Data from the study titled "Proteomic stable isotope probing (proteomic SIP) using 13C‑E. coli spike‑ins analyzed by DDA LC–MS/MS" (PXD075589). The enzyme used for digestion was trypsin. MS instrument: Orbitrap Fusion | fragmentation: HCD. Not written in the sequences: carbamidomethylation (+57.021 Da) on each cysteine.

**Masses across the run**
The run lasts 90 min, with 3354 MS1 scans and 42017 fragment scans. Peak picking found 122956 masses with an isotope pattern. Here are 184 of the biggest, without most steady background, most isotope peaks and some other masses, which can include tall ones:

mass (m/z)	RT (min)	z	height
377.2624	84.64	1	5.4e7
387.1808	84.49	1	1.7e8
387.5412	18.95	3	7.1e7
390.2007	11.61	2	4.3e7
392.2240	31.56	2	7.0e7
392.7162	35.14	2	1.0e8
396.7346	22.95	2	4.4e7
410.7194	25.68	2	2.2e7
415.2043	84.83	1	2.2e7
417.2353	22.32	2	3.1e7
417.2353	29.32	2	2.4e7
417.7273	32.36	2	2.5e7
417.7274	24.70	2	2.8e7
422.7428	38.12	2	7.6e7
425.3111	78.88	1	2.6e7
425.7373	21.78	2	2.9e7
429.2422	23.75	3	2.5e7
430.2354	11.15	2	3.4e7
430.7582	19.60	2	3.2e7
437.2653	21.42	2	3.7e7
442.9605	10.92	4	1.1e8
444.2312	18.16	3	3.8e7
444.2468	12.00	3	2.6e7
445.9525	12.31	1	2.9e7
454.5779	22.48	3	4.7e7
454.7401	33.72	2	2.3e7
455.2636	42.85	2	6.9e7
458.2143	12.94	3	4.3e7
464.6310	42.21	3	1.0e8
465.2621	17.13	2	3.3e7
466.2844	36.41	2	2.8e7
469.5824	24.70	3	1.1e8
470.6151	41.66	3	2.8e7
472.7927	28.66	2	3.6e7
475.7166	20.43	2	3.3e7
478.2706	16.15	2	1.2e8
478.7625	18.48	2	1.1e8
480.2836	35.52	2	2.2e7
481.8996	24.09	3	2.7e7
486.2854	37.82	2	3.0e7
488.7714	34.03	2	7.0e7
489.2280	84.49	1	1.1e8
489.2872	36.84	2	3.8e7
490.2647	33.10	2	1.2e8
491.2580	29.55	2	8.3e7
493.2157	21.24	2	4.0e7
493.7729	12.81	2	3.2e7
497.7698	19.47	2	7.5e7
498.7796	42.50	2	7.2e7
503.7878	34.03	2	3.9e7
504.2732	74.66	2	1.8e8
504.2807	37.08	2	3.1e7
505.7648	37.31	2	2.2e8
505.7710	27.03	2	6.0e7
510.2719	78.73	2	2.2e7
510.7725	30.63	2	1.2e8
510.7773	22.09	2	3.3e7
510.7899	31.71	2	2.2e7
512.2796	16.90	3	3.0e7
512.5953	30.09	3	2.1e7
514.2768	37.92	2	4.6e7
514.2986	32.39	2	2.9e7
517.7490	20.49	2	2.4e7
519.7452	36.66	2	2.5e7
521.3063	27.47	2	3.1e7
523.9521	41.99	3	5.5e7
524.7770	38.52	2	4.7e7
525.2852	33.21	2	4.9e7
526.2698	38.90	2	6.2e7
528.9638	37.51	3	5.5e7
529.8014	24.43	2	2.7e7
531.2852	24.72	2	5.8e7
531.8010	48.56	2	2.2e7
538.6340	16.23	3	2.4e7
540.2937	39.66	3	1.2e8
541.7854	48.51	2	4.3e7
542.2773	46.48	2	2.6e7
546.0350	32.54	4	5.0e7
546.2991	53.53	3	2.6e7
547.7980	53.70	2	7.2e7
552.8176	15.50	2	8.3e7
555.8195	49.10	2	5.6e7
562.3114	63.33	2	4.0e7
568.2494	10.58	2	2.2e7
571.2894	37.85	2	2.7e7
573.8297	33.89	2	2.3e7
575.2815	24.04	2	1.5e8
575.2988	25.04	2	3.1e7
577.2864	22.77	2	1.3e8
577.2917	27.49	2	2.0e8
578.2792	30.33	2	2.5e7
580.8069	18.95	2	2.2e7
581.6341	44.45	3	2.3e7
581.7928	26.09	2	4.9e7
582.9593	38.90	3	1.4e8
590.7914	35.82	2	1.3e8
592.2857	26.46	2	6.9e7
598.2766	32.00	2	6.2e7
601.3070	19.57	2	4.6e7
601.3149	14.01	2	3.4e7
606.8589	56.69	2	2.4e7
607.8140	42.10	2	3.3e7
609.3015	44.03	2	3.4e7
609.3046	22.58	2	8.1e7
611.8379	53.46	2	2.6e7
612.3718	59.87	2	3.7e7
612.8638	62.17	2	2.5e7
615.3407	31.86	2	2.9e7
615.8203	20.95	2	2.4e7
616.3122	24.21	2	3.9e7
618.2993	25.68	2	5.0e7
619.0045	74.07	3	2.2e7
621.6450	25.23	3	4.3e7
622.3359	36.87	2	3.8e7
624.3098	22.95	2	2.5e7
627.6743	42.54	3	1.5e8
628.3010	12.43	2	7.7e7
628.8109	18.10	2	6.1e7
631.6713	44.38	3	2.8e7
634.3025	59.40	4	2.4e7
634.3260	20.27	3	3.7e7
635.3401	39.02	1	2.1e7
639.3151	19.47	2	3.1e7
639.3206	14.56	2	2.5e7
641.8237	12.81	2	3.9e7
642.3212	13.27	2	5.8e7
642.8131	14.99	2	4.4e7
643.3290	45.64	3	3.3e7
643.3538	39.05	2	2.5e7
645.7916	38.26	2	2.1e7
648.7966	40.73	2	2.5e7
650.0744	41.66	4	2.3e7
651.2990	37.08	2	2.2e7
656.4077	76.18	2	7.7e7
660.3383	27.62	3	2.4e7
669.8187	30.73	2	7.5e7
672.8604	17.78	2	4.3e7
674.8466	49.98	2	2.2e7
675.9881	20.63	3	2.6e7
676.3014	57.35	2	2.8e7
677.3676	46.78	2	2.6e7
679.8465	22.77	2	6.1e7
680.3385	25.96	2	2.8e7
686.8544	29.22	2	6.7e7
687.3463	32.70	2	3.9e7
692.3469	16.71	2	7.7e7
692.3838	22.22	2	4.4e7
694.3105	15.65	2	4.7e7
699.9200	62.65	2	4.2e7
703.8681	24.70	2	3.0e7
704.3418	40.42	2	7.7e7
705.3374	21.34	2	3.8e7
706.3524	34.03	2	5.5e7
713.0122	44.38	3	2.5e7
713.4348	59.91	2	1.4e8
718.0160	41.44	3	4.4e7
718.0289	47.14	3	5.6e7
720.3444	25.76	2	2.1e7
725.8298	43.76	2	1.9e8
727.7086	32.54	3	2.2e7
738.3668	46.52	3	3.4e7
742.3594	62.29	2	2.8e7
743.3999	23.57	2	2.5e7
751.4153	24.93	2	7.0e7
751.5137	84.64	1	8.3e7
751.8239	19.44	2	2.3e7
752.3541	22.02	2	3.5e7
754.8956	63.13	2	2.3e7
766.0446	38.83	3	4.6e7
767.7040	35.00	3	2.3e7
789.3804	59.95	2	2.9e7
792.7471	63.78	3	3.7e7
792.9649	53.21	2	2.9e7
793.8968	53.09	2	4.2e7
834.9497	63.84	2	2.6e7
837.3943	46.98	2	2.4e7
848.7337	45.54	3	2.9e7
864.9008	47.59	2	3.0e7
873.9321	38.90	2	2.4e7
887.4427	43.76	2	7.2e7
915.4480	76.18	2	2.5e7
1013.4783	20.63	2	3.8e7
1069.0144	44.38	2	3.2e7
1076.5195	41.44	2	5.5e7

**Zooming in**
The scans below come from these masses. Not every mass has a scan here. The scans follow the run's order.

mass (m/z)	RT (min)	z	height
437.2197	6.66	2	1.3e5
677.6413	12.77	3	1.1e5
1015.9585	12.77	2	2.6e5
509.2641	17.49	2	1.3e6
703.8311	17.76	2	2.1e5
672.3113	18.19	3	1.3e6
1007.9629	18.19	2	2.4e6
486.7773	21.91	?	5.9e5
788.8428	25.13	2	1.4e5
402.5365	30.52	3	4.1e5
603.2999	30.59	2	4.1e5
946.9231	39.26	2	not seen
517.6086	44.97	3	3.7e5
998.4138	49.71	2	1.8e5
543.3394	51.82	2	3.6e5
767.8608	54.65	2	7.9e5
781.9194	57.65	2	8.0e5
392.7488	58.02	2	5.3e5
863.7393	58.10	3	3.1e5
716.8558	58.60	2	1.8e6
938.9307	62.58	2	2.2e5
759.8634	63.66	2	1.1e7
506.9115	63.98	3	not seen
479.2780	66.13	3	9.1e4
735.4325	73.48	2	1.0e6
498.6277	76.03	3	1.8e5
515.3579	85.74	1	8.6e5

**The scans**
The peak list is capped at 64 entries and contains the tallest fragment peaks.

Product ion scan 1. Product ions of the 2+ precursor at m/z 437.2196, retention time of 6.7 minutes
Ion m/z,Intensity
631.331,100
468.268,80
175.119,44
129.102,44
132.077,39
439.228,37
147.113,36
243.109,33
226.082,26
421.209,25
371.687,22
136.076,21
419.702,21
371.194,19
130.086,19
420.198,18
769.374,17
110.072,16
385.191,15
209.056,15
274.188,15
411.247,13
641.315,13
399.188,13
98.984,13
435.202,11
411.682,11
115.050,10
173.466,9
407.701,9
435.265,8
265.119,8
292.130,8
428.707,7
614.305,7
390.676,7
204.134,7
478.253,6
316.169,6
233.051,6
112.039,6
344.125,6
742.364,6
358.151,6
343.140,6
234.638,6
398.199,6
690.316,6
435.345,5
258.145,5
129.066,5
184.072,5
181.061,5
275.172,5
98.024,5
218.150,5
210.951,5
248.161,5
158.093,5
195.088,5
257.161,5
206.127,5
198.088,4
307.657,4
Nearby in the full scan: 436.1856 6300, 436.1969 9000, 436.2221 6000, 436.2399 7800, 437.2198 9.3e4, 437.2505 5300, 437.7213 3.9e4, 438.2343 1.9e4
What it could be:
- NQYGHVR 99%
Interpreted peaks: 631.331: y5, 468.268: y4, 175.119: y1, 243.109: b2, 226.082: b2-NH3, 371.687: y6-NH3 2+, 136.076: immonium Y, 110.072: immonium H, 274.188: y2, 411.247: y3, 292.130: internal-QY, 428.707: parent-NH3 2+, 614.305: y5-NH3, 316.169: y5 2+, 742.364: y6-NH3, 358.151: internal-YGH, 234.638: y4 2+, 158.093: y1-NH3, 195.088: internal-GH, 257.161: y2-NH3, 307.657: y5-NH3 2+

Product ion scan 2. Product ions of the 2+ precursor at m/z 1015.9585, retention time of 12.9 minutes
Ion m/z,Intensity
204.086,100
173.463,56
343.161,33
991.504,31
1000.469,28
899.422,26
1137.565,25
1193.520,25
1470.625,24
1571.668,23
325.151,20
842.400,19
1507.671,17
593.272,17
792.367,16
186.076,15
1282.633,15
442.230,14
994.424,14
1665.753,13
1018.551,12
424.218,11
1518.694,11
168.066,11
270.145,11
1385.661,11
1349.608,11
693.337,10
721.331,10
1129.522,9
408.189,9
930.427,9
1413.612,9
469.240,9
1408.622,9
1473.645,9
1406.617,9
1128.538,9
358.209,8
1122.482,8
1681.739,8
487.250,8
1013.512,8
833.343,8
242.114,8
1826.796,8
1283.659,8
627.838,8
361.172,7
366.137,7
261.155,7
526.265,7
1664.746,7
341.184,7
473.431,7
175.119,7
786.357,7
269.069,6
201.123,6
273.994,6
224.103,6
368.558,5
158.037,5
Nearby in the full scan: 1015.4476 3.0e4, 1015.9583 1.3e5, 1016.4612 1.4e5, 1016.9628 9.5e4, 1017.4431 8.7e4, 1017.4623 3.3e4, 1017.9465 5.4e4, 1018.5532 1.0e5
What it could be:
- ATSTVTGGYAQSDAQGQM[Oxidation]NK 99%
Interpreted peaks: 343.161: b4-H2O, 1193.520: y11, 1470.625: y14, 1571.668: y15, 1507.671: y15-CH4SO, 593.272: y5, 792.367: y7, 442.230: b5-H2O, 994.424: y9, 1349.608: y13-CH4SO, 721.331: y6, 1129.522: y11-CH4SO, 408.189: y3, 930.427: y9-CH4SO, 1413.612: y13, 1122.482: y10, 242.114: b3-H2O, 361.172: b4, 261.155: y2

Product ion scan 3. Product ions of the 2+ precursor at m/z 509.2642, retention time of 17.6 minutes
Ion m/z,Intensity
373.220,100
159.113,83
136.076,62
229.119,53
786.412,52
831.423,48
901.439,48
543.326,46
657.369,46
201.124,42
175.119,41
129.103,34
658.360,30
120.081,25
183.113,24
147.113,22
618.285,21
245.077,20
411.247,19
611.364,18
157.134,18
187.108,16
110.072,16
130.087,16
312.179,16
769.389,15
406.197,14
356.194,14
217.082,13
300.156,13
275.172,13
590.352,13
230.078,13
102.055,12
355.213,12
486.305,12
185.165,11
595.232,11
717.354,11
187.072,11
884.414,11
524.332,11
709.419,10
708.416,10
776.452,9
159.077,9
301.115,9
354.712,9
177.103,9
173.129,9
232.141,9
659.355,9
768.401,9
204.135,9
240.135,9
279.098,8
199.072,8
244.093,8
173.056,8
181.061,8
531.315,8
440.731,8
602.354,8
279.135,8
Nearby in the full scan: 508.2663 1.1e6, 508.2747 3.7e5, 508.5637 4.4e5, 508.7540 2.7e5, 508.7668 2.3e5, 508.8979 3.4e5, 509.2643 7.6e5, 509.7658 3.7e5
What it could be:
- LDENGLPTR with an M+3 precursor 90%
Interpreted peaks: 373.220: y3, 229.119: b2, 786.412: y7, 901.439: y8, 543.326: y5, 657.369: y6, 201.124: a2, 175.119: y1, 769.389: y7-NH3, 356.194: y3-NH3, 102.055: immonium E, 355.213: y3-H2O, 486.305: y4, 884.414: y8-NH3, 301.115: internal-ENG, 768.401: y7-H2O

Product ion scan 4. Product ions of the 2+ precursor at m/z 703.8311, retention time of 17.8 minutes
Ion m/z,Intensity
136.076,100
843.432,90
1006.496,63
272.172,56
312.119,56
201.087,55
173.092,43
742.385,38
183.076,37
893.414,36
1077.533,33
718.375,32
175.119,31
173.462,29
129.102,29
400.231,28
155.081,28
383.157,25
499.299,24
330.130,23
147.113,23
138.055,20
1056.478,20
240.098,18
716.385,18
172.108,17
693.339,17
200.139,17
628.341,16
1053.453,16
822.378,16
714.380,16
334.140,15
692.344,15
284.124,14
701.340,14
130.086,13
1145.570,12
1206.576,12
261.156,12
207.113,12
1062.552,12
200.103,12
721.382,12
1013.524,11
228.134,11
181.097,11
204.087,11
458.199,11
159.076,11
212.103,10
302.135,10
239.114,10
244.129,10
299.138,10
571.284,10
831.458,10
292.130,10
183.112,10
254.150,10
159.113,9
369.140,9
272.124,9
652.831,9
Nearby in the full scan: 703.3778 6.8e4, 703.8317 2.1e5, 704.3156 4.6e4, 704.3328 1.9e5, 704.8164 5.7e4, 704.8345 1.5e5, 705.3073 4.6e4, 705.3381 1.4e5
What it could be:
- EAEAYTNEVQPR 99%
Interpreted peaks: 136.076: immonium Y, 843.432: y7, 1006.496: y8, 272.172: y2, 312.119: b3-H2O, 201.087: b2, 173.092: a2, 742.385: y6, 183.076: b2-H2O, 1077.533: y9, 175.119: y1, 400.231: y3, 383.157: b4-H2O, 499.299: y4, 330.130: b3, 200.139: internal-VQ-CO, 628.341: y5, 1206.576: y10, 228.134: internal-VQ, 302.135: a3, 272.124: internal-AEA

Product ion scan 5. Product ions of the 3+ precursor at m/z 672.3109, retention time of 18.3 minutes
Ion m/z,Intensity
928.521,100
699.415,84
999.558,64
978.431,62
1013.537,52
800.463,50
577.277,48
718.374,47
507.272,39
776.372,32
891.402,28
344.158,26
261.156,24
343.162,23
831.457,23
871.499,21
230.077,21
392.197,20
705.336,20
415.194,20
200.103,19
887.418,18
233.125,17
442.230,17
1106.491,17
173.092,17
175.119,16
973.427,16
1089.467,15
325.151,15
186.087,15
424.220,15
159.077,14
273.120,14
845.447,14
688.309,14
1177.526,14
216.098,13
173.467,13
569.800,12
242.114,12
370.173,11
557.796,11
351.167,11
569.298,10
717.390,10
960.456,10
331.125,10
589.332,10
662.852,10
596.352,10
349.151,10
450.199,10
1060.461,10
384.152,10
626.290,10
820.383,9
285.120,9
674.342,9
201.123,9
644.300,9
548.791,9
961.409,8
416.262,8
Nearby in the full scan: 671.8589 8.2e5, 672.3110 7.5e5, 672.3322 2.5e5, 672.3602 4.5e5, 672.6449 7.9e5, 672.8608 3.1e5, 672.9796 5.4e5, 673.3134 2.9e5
Compared with scan 2, the neutral mass is about 15.99 Da lighter. Shared peaks include scan 2's y2. Shifted by that mass: that scan's y3 to 392.197, y5 to 577.277, y6 to 705.336, y7 to 776.372, y9 to 978.431.
What it could be:
- ATSTVTGGYAQSDAQGQMNK 99%
Interpreted peaks: 978.431: y9, 577.277: y5, 776.372: y7, 891.402: y8, 261.156: y2, 343.162: b4-H2O, 392.197: y3, 705.336: y6, 442.230: b5-H2O, 1106.491: y10, 173.092: b2, 1089.467: y10-NH3, 688.309: y6-NH3, 1177.526: y11, 216.098: internal-TGG, 242.114: b3-H2O, 331.125: internal-QSD, 349.151: internal-GGYA, 450.199: internal-YAQS, 820.383: b9-H2O, 961.409: y9-NH3

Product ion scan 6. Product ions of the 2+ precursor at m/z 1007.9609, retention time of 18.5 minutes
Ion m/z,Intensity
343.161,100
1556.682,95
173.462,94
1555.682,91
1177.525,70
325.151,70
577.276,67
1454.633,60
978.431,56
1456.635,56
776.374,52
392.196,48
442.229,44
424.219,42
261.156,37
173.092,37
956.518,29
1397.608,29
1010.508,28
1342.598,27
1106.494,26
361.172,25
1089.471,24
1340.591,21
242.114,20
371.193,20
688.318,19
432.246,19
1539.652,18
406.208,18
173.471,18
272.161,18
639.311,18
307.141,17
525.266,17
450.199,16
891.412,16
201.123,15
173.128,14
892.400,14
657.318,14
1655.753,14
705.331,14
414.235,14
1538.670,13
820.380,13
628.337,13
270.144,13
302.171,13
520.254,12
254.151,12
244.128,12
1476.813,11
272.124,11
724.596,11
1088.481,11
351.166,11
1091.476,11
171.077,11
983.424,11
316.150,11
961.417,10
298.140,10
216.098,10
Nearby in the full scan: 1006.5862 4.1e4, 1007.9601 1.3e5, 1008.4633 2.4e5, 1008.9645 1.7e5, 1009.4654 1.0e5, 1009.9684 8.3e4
The same neutral mass as scan 5, in a different charge state and at about the same time. The peaks in common include scan 5's y2, y3, y5, y6, y7, y9, y10 and y11.
What it could be:
- ATSTVTGGYAQSDAQGQMNK 99%
Interpreted peaks: 343.161: b4-H2O, 1556.682: y15 M+1, 1555.682: y15, 1177.525: y11, 577.276: y5, 1454.633: y14, 978.431: y9, 776.374: y7, 392.196: y3, 442.229: b5-H2O, 261.156: y2, 173.092: b2, 1397.608: y13, 1106.494: y10, 361.172: b4, 1089.471: y10-NH3, 1340.591: y12, 242.114: b3-H2O, 450.199: internal-YAQS, 201.123: internal-TV, 173.128: internal-TV-CO, 657.318: b8-H2O, 705.331: y6, 820.380: b9-H2O, 302.171: internal-TVT, 520.254: y4, 244.128: y2-NH3, 1088.481: y10-H2O, 216.098: internal-QS

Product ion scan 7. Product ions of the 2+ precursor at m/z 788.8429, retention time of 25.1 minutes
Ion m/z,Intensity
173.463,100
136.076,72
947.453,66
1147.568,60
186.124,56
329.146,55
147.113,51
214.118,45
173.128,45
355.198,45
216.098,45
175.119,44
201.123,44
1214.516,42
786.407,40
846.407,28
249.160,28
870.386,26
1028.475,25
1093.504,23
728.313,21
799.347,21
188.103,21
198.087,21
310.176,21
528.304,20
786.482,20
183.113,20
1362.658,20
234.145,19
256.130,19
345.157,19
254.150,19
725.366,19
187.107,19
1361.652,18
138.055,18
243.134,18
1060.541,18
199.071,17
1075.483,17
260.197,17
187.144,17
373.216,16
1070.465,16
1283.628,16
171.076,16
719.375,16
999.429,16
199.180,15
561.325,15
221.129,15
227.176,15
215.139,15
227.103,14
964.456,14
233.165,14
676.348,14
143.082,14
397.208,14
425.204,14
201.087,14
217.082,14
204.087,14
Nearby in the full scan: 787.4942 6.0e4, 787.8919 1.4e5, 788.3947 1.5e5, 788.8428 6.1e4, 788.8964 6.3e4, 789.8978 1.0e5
What it could be:
- NTFGSAEAATSDDYK 99%
Interpreted peaks: 136.076: immonium Y, 147.113: y1, 216.098: b2, 1214.516: y12, 870.386: y8, 728.313: y6, 799.347: y7, 188.103: a2, 198.087: b2-H2O, 310.176: y2, 345.157: b3-H2O, 199.071: b2-NH3, 1070.465: y10, 999.429: y9, 425.204: y3

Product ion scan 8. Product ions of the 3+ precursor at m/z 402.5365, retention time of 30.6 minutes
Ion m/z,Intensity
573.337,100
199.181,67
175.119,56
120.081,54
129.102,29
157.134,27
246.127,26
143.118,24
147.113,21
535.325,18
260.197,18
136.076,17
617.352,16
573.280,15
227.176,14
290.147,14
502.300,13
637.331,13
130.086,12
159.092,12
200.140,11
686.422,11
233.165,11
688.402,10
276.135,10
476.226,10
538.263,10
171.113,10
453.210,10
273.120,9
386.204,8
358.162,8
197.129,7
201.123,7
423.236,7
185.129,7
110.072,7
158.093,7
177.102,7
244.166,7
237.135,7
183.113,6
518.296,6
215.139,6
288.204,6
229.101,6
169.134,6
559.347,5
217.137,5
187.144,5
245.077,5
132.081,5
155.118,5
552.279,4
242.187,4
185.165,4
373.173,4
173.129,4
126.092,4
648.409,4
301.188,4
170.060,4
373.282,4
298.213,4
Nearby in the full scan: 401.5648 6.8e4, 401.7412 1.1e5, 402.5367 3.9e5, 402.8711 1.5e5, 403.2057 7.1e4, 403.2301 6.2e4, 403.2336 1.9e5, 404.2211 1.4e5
What it could be:
- FLKEDPWDR 99%
Interpreted peaks: 175.119: y1, 120.081: immonium F, 573.280: y4, 290.147: y2, 159.092: immonium W, 233.165: a2, 476.226: y3, 273.120: y2-NH3, 158.093: y1-NH3, 518.296: b4, 373.173: internal-KED

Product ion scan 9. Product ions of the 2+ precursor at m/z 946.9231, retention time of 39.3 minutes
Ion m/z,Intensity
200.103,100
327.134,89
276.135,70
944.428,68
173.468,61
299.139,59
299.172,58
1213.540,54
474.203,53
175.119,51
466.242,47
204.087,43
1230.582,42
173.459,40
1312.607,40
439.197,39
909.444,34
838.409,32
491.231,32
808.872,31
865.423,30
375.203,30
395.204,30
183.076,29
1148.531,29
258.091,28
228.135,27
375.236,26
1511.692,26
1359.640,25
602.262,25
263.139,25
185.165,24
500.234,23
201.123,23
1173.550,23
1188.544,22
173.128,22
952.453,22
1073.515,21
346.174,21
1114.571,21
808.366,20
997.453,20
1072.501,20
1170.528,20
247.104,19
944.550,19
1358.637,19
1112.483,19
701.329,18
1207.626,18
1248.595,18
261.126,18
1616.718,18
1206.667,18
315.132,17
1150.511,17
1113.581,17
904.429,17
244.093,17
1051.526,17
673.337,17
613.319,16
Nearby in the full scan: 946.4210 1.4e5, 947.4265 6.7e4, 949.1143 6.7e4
What it could be:
- SSTPCQGTYAGSLDFGSR with an M+2 precursor 99%
Interpreted peaks: 1213.540: y12-NH3, 175.119: y1, 466.242: y4, 1230.582: y12, 909.444: y9, 838.409: y8, 808.872: y15 2+ M+1, 1359.640: y13 M+1, 1173.550: y11, 808.366: y15 2+, 1072.501: y10, 1358.637: y13

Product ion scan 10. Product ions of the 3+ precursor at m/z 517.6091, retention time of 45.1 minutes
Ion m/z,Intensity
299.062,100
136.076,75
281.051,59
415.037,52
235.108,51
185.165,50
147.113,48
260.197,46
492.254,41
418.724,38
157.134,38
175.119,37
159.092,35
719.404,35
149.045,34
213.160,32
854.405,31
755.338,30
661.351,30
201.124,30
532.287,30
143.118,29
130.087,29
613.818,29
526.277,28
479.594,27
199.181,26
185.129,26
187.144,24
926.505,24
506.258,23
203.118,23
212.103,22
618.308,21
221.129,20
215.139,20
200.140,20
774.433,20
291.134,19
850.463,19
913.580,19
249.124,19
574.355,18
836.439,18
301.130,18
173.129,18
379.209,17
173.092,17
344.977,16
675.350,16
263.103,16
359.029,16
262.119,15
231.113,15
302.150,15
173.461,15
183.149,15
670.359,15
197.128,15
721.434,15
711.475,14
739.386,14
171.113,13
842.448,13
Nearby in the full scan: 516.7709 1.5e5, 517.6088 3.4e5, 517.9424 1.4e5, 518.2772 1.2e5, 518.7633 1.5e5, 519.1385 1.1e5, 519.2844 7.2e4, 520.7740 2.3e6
What it could be:
- NPLYHWTHLELK 99%
Interpreted peaks: 136.076: immonium Y, 147.113: y1, 260.197: y2, 159.092: immonium W, 661.351: y10-H2O 2+, 532.287: y8 2+, 130.087: y1-NH3, 613.818: y9 2+, 479.594: y11 3+, 926.505: y7, 212.103: b2, 670.359: y10 2+

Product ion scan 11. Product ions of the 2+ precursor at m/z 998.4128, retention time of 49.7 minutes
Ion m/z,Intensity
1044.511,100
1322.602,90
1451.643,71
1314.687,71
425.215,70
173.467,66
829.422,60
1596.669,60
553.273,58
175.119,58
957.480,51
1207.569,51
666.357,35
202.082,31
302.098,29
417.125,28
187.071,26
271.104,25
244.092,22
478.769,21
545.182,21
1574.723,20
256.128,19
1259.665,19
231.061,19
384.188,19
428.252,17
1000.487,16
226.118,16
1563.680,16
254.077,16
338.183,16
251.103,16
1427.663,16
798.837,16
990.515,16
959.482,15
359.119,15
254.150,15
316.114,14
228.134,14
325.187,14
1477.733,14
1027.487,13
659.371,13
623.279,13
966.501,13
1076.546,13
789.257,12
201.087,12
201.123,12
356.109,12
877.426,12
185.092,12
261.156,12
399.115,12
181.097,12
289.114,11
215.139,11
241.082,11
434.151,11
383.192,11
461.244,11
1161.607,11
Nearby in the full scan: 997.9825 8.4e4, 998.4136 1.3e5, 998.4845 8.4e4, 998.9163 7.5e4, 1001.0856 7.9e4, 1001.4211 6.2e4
What it could be:
- ADDDQEDYSQYLQSYR 99%
Interpreted peaks: 1044.511: y8, 1322.602: y10, 1451.643: y11, 425.215: y3, 829.422: y6, 553.273: y4, 175.119: y1, 957.480: y7, 1207.569: y9, 666.357: y5, 302.098: b3, 417.125: b4, 187.071: b2, 244.092: internal-DQ, 545.182: b5, 231.061: internal-DD, 338.183: y2, 251.103: internal-YS, 359.119: internal-DDQ, 1027.487: y8-NH3, 789.257: b7, 399.115: b4-H2O

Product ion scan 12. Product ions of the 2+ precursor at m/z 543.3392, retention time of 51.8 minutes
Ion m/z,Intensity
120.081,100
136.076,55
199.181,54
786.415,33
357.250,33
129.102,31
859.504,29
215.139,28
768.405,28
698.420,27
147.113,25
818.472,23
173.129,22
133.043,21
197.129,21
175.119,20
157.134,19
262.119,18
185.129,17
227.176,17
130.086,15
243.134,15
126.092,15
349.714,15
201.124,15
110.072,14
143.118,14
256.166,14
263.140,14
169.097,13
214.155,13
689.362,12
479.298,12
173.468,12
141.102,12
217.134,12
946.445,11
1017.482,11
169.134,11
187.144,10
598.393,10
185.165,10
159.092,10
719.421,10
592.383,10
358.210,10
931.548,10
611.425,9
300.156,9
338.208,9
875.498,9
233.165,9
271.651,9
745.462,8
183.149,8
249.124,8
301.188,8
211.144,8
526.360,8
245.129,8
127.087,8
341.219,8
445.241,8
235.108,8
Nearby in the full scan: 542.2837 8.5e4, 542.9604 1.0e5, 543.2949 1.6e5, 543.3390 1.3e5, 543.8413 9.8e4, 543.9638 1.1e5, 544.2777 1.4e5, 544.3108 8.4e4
What it could be:
- IINFAAVPIK 99%
Interpreted peaks: 120.081: immonium F, 199.181: a2, 357.250: y3, 129.102: y1-H2O, 859.504: y8, 147.113: y1, 227.176: b2, 130.086: y1-NH3, 598.393: y6, 745.462: y7, 341.219: b3

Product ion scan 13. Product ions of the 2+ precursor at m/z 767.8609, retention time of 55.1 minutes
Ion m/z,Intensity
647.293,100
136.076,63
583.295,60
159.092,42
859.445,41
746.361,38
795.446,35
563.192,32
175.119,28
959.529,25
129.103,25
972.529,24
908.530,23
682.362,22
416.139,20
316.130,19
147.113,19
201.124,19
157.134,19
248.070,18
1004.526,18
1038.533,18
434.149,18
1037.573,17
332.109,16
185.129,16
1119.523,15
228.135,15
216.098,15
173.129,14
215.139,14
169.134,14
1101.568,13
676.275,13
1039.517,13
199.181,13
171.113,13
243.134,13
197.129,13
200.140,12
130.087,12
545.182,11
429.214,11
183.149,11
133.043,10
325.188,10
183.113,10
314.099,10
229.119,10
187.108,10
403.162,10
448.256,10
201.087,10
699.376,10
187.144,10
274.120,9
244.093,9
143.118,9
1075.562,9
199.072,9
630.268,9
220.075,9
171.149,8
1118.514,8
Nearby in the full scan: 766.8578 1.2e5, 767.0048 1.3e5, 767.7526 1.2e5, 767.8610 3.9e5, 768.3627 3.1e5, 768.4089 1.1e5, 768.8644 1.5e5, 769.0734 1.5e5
What it could be:
- CSWEILVPNM[Oxidation]NR 99%
Interpreted peaks: 647.293: y5, 583.295: y5-CH4SO, 159.092: immonium W, 859.445: y7, 746.361: y6, 795.446: y7-CH4SO, 563.192: b4, 175.119: y1, 972.529: y8, 908.530: y8-CH4SO, 682.362: y6-CH4SO, 416.139: b3-H2O, 248.070: b2, 434.149: b3, 1037.573: y9-CH4SO, 1101.568: y9, 676.275: b5, 545.182: b4-H2O, 429.214: internal-WEI, 133.043: a1, 403.162: internal-SWE, 630.268: y5-NH3, 220.075: a2

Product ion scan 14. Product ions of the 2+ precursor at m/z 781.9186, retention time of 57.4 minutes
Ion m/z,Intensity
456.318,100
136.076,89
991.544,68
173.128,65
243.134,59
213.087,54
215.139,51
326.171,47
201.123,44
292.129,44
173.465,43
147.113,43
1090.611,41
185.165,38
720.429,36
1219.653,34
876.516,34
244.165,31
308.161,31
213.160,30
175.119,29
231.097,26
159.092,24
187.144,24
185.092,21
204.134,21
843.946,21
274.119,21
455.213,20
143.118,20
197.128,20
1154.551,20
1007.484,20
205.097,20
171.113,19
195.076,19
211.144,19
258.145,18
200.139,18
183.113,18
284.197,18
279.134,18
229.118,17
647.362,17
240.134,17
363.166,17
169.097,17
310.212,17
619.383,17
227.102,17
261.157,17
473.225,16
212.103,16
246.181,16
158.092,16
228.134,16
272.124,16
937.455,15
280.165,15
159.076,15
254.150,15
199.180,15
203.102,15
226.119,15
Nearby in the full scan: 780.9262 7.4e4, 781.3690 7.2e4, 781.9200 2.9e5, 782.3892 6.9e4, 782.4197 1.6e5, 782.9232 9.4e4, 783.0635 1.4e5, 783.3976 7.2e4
What it could be:
- ETIEVDGVTYPLVK 99%
Interpreted peaks: 456.318: y4, 136.076: immonium Y, 991.544: y9, 213.087: b2-H2O, 326.171: b3-H2O, 147.113: y1, 1090.611: y10, 720.429: y6, 1219.653: y11, 876.516: y8, 231.097: b2, 455.213: b4-H2O, 258.145: internal-GVT, 240.134: internal-GVT-H2O, 310.212: internal-PLV, 619.383: y5, 473.225: b4, 246.181: y2, 272.124: internal-VDG, 203.102: a2

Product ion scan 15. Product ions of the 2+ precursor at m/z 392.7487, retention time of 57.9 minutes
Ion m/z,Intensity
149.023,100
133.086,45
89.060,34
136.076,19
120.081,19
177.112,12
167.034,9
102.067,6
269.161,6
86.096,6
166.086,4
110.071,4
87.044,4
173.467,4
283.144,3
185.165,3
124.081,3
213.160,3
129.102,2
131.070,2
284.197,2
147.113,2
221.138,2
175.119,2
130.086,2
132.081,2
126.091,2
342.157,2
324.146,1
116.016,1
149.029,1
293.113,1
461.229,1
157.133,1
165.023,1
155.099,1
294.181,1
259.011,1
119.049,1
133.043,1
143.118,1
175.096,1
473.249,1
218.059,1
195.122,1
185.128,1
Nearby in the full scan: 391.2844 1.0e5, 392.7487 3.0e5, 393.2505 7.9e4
What it could be: no confident match

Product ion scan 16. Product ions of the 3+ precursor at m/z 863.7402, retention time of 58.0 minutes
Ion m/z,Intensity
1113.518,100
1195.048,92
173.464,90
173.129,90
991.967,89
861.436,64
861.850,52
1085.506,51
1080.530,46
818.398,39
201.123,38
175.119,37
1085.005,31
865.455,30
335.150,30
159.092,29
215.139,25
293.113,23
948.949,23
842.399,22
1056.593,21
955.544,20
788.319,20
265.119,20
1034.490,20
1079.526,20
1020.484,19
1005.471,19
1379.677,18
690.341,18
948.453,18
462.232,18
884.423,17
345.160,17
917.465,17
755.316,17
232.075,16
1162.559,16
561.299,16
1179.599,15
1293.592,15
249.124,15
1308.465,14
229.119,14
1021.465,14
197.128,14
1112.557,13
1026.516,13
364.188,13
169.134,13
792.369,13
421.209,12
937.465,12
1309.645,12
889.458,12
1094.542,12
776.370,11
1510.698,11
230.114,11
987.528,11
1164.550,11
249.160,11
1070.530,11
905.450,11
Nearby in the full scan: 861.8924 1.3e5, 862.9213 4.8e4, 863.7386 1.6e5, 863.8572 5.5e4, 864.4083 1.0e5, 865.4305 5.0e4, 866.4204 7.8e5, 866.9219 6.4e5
What it could be:
- SLYGWSQTRPTYEAMQEVTGER 99%
Interpreted peaks: 1113.518: y19 2+, 1195.048: y20 2+, 173.129: a2, 991.967: y17 2+, 1085.506: y18 2+ M+1, 818.398: y7, 201.123: b2, 175.119: y1, 1085.005: y18 2+, 159.092: immonium W, 293.113: internal-YE, 948.949: y16 2+ M+1, 265.119: internal-TY, 1079.526: b9, 1020.484: y9, 690.341: y6, 948.453: y16 2+, 462.232: y4, 884.423: y15 2+, 561.299: y5, 229.119: internal-EV, 364.188: b3, 421.209: b4, 776.370: b13-H2O 2+, 1510.698: y13, 230.114: internal-QT

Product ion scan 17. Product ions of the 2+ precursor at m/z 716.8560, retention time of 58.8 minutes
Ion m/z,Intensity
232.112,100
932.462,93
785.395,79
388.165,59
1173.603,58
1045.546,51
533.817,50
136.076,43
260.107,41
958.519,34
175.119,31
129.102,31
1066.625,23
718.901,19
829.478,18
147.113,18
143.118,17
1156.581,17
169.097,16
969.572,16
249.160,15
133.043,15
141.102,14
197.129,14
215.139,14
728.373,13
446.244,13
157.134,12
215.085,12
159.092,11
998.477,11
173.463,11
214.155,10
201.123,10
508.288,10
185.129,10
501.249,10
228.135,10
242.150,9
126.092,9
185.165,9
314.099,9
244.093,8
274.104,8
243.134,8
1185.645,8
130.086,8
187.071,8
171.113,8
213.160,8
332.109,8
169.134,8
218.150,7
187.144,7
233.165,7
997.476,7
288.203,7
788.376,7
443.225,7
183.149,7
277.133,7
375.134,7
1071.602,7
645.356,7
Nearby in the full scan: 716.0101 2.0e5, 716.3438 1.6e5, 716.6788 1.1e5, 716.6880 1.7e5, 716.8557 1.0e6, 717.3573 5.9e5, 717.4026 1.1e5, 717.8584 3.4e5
What it could be:
- CVQLFGGYGYIR 99%
Interpreted peaks: 232.112: a2, 932.462: y8, 785.395: y7, 388.165: b3, 1173.603: y10, 1045.546: y9, 136.076: immonium Y, 260.107: b2, 175.119: y1, 1156.581: y10-NH3, 133.043: a1, 728.373: y6, 214.155: internal-QL-CO, 508.288: y4, 501.249: b4, 228.135: internal-VQ, 242.150: internal-QL, 288.203: y2

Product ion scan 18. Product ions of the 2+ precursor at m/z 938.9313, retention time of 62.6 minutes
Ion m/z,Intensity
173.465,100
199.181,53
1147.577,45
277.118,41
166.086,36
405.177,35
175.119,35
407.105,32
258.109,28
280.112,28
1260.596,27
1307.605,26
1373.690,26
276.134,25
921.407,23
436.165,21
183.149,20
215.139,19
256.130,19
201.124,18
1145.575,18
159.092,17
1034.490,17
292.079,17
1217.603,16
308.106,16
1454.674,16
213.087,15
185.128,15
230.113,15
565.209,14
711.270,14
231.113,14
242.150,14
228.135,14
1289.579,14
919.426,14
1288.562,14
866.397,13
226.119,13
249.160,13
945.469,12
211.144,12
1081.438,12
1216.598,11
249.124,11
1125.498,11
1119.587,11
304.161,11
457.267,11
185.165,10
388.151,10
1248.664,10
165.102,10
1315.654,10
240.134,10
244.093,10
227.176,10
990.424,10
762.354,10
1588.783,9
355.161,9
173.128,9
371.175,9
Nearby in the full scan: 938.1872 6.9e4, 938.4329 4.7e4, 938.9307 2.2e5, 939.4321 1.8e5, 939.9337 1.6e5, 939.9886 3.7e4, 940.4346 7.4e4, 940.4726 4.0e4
What it could be: no peptide assigned

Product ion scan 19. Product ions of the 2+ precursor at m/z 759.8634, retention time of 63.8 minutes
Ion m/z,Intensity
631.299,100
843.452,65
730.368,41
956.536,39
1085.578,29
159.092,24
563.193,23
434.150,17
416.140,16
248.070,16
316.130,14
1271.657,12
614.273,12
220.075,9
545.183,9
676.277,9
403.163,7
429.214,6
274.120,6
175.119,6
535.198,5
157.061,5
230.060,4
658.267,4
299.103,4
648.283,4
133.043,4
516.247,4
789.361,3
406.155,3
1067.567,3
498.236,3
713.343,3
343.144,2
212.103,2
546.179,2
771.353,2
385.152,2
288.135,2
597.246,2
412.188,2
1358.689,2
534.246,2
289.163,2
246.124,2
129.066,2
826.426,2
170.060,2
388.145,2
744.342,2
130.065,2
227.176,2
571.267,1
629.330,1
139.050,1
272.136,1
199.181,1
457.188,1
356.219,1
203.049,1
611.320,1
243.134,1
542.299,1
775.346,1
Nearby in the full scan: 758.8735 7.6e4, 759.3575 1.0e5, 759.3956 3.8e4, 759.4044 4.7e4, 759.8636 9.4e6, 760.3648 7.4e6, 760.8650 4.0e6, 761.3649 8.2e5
Relative to scan 13, this peptide measures about 16.00 Da lighter. Shared peaks include scan 13's b2, b3, b4, b5 and y1. Shifted by that mass: scan 13's y5 to 631.299, y6 to 730.368, y7 to 843.452, y8 to 956.536, y9 to 1085.578.
What it could be:
- CSWEILVPNMNR 99%
Interpreted peaks: 631.299: y5, 843.452: y7, 730.368: y6, 956.536: y8, 1085.578: y9, 159.092: immonium W, 563.193: b4, 434.150: b3, 416.140: b3-H2O, 248.070: b2, 316.130: internal-WE, 1271.657: y10, 614.273: y5-NH3, 220.075: a2, 545.183: b4-H2O, 676.277: b5, 403.163: internal-SWE, 429.214: internal-WEI, 274.120: internal-SW, 175.119: y1, 535.198: a4, 230.060: b2-H2O, 658.267: b5-H2O, 648.283: a5, 133.043: a1, 516.247: internal-SWEI, 789.361: b6, 406.155: a3, 1067.567: y9-H2O, 713.343: y6-NH3, 343.144: internal-PNM, 212.103: internal-PN, 771.353: b6-H2O, 385.152: internal-SWE-H2O, 288.135: internal-WE-CO, 1358.689: y11, 534.246: y4, 289.163: y2, 246.124: internal-SW-CO, 826.426: y7-NH3, 227.176: internal-IL, 272.136: y2-NH3, 199.181: internal-IL-CO, 457.188: internal-PNMN, 356.219: internal-EIL, 243.134: internal-EI, 542.299: internal-WEIL

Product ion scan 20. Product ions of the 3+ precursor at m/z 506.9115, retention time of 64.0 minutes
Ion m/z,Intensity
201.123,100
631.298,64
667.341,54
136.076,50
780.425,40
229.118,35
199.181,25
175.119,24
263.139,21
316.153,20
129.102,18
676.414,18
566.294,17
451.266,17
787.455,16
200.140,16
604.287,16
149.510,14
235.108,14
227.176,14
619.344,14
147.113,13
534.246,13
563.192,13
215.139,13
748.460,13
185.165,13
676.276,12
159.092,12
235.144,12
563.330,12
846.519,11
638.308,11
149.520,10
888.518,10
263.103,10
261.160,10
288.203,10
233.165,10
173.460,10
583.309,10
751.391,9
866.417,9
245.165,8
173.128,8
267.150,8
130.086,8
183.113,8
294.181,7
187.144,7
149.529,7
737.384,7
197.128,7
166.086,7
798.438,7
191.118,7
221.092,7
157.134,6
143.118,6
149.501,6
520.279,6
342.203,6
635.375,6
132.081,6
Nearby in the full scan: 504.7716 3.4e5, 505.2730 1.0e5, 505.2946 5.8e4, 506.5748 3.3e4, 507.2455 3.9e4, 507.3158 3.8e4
The same neutral mass as scan 19, in a different charge state and at about the same time. Shared peaks include scan 19's b4, b5, y1, y4 and y5.
What it could be:
- CSWEILVPNMNR 90%
Interpreted peaks: 631.298: y5, 175.119: y1, 316.153: y5 2+, 534.246: y4, 563.192: b4, 676.276: b5, 159.092: immonium W

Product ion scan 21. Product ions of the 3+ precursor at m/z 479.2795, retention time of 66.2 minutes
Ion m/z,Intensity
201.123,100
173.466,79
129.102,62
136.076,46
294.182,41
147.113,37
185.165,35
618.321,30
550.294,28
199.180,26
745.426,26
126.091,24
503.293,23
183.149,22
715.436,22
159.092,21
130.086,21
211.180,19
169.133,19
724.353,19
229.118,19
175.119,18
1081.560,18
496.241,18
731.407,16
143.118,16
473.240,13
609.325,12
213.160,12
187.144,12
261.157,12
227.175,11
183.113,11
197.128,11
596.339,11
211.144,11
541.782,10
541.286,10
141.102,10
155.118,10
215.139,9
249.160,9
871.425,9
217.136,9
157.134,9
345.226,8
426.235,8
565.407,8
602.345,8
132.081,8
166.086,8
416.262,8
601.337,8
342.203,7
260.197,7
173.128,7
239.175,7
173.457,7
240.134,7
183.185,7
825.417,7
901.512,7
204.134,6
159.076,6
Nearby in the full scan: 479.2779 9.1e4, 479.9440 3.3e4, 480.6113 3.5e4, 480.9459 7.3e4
What it could be:
- LLKPIFDISDFK 99%
Interpreted peaks: 129.102: y1-H2O, 294.182: y2, 147.113: y1, 199.180: a2, 130.086: y1-NH3, 169.133: b3-H2O 2+, 724.353: y6, 1081.560: y9, 496.241: y4, 473.240: internal-PIFD, 609.325: y5, 227.175: b2, 541.286: y9 2+, 871.425: y7, 565.407: b5

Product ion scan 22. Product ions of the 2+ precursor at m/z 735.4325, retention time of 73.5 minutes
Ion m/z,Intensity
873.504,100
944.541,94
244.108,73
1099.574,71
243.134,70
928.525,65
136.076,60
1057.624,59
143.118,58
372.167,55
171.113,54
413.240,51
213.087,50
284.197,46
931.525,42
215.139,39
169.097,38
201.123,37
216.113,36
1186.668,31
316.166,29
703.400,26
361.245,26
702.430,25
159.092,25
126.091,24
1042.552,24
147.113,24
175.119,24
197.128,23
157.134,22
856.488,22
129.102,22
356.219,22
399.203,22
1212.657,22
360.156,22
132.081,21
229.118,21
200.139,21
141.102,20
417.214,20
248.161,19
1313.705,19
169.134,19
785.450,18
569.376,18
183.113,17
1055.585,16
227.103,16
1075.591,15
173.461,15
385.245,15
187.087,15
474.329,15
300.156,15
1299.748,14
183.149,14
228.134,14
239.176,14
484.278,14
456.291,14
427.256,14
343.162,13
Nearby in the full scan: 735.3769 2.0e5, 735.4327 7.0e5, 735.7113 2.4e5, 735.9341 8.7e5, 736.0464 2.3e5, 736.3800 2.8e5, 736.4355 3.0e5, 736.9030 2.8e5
What it could be:
- AVLELAGINDILTK 99%
Interpreted peaks: 873.504: y8, 944.541: y9, 1057.624: y10, 143.118: a2, 171.113: b2, 413.240: b4, 284.197: b3, 1186.668: y11, 703.400: y6, 361.245: y3, 147.113: y1, 129.102: y1-H2O, 356.219: internal-LEL, 248.161: y2, 385.245: a4, 474.329: y4, 1299.748: y12, 427.256: internal-LELA, 343.162: internal-IND

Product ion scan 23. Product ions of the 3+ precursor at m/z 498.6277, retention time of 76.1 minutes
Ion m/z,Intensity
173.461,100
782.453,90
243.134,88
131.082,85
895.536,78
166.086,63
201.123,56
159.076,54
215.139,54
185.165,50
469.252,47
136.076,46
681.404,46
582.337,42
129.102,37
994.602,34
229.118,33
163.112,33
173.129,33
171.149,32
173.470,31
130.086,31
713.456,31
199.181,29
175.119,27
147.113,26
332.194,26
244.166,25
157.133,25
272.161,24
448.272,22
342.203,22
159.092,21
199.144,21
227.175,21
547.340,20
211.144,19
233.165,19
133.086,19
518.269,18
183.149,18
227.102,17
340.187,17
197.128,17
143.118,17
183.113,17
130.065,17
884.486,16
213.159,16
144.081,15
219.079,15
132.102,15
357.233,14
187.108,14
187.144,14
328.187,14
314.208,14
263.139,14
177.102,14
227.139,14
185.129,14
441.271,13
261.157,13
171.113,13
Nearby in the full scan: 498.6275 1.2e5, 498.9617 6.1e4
What it could be:
- SALEVVLTVLHAGGK 99%
Interpreted peaks: 782.453: y8, 131.082: y3 2+, 895.536: y9, 159.076: b2, 469.252: y5, 681.404: y7, 582.337: y6, 129.102: y1-H2O, 994.602: y10, 130.086: y1-NH3, 147.113: y1, 332.194: y4, 244.166: a3, 272.161: b3, 448.272: y9 2+, 342.203: internal-LEV, 547.340: y11 2+, 187.108: y2-NH3, 328.187: internal-EVV, 314.208: internal-VLT, 441.271: internal-LEVV, 261.157: y3

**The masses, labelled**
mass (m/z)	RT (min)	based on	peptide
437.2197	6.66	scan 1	NQYGHVR
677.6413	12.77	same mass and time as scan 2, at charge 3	ATSTVTGGYAQSDAQGQM[Oxidation]NK
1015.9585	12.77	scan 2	ATSTVTGGYAQSDAQGQM[Oxidation]NK
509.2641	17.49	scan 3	LDENGLPTR with an M+3 precursor
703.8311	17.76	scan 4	EAEAYTNEVQPR
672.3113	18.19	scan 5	ATSTVTGGYAQSDAQGQMNK
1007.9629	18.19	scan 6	ATSTVTGGYAQSDAQGQMNK
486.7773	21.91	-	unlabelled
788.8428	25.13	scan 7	NTFGSAEAATSDDYK
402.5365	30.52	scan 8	FLKEDPWDR
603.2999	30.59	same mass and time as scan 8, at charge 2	FLKEDPWDR
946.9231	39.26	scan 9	SSTPCQGTYAGSLDFGSR with an M+2 precursor
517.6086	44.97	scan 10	NPLYHWTHLELK
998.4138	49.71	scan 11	ADDDQEDYSQYLQSYR
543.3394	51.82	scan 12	IINFAAVPIK
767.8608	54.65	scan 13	CSWEILVPNM[Oxidation]NR
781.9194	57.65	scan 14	ETIEVDGVTYPLVK
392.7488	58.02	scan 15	unlabelled
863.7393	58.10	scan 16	SLYGWSQTRPTYEAMQEVTGER
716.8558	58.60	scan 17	CVQLFGGYGYIR
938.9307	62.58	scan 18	unlabelled
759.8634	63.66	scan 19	CSWEILVPNMNR
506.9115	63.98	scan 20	CSWEILVPNMNR
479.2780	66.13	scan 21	LLKPIFDISDFK
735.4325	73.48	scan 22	AVLELAGINDILTK
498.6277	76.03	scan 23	SALEVVLTVLHAGGK
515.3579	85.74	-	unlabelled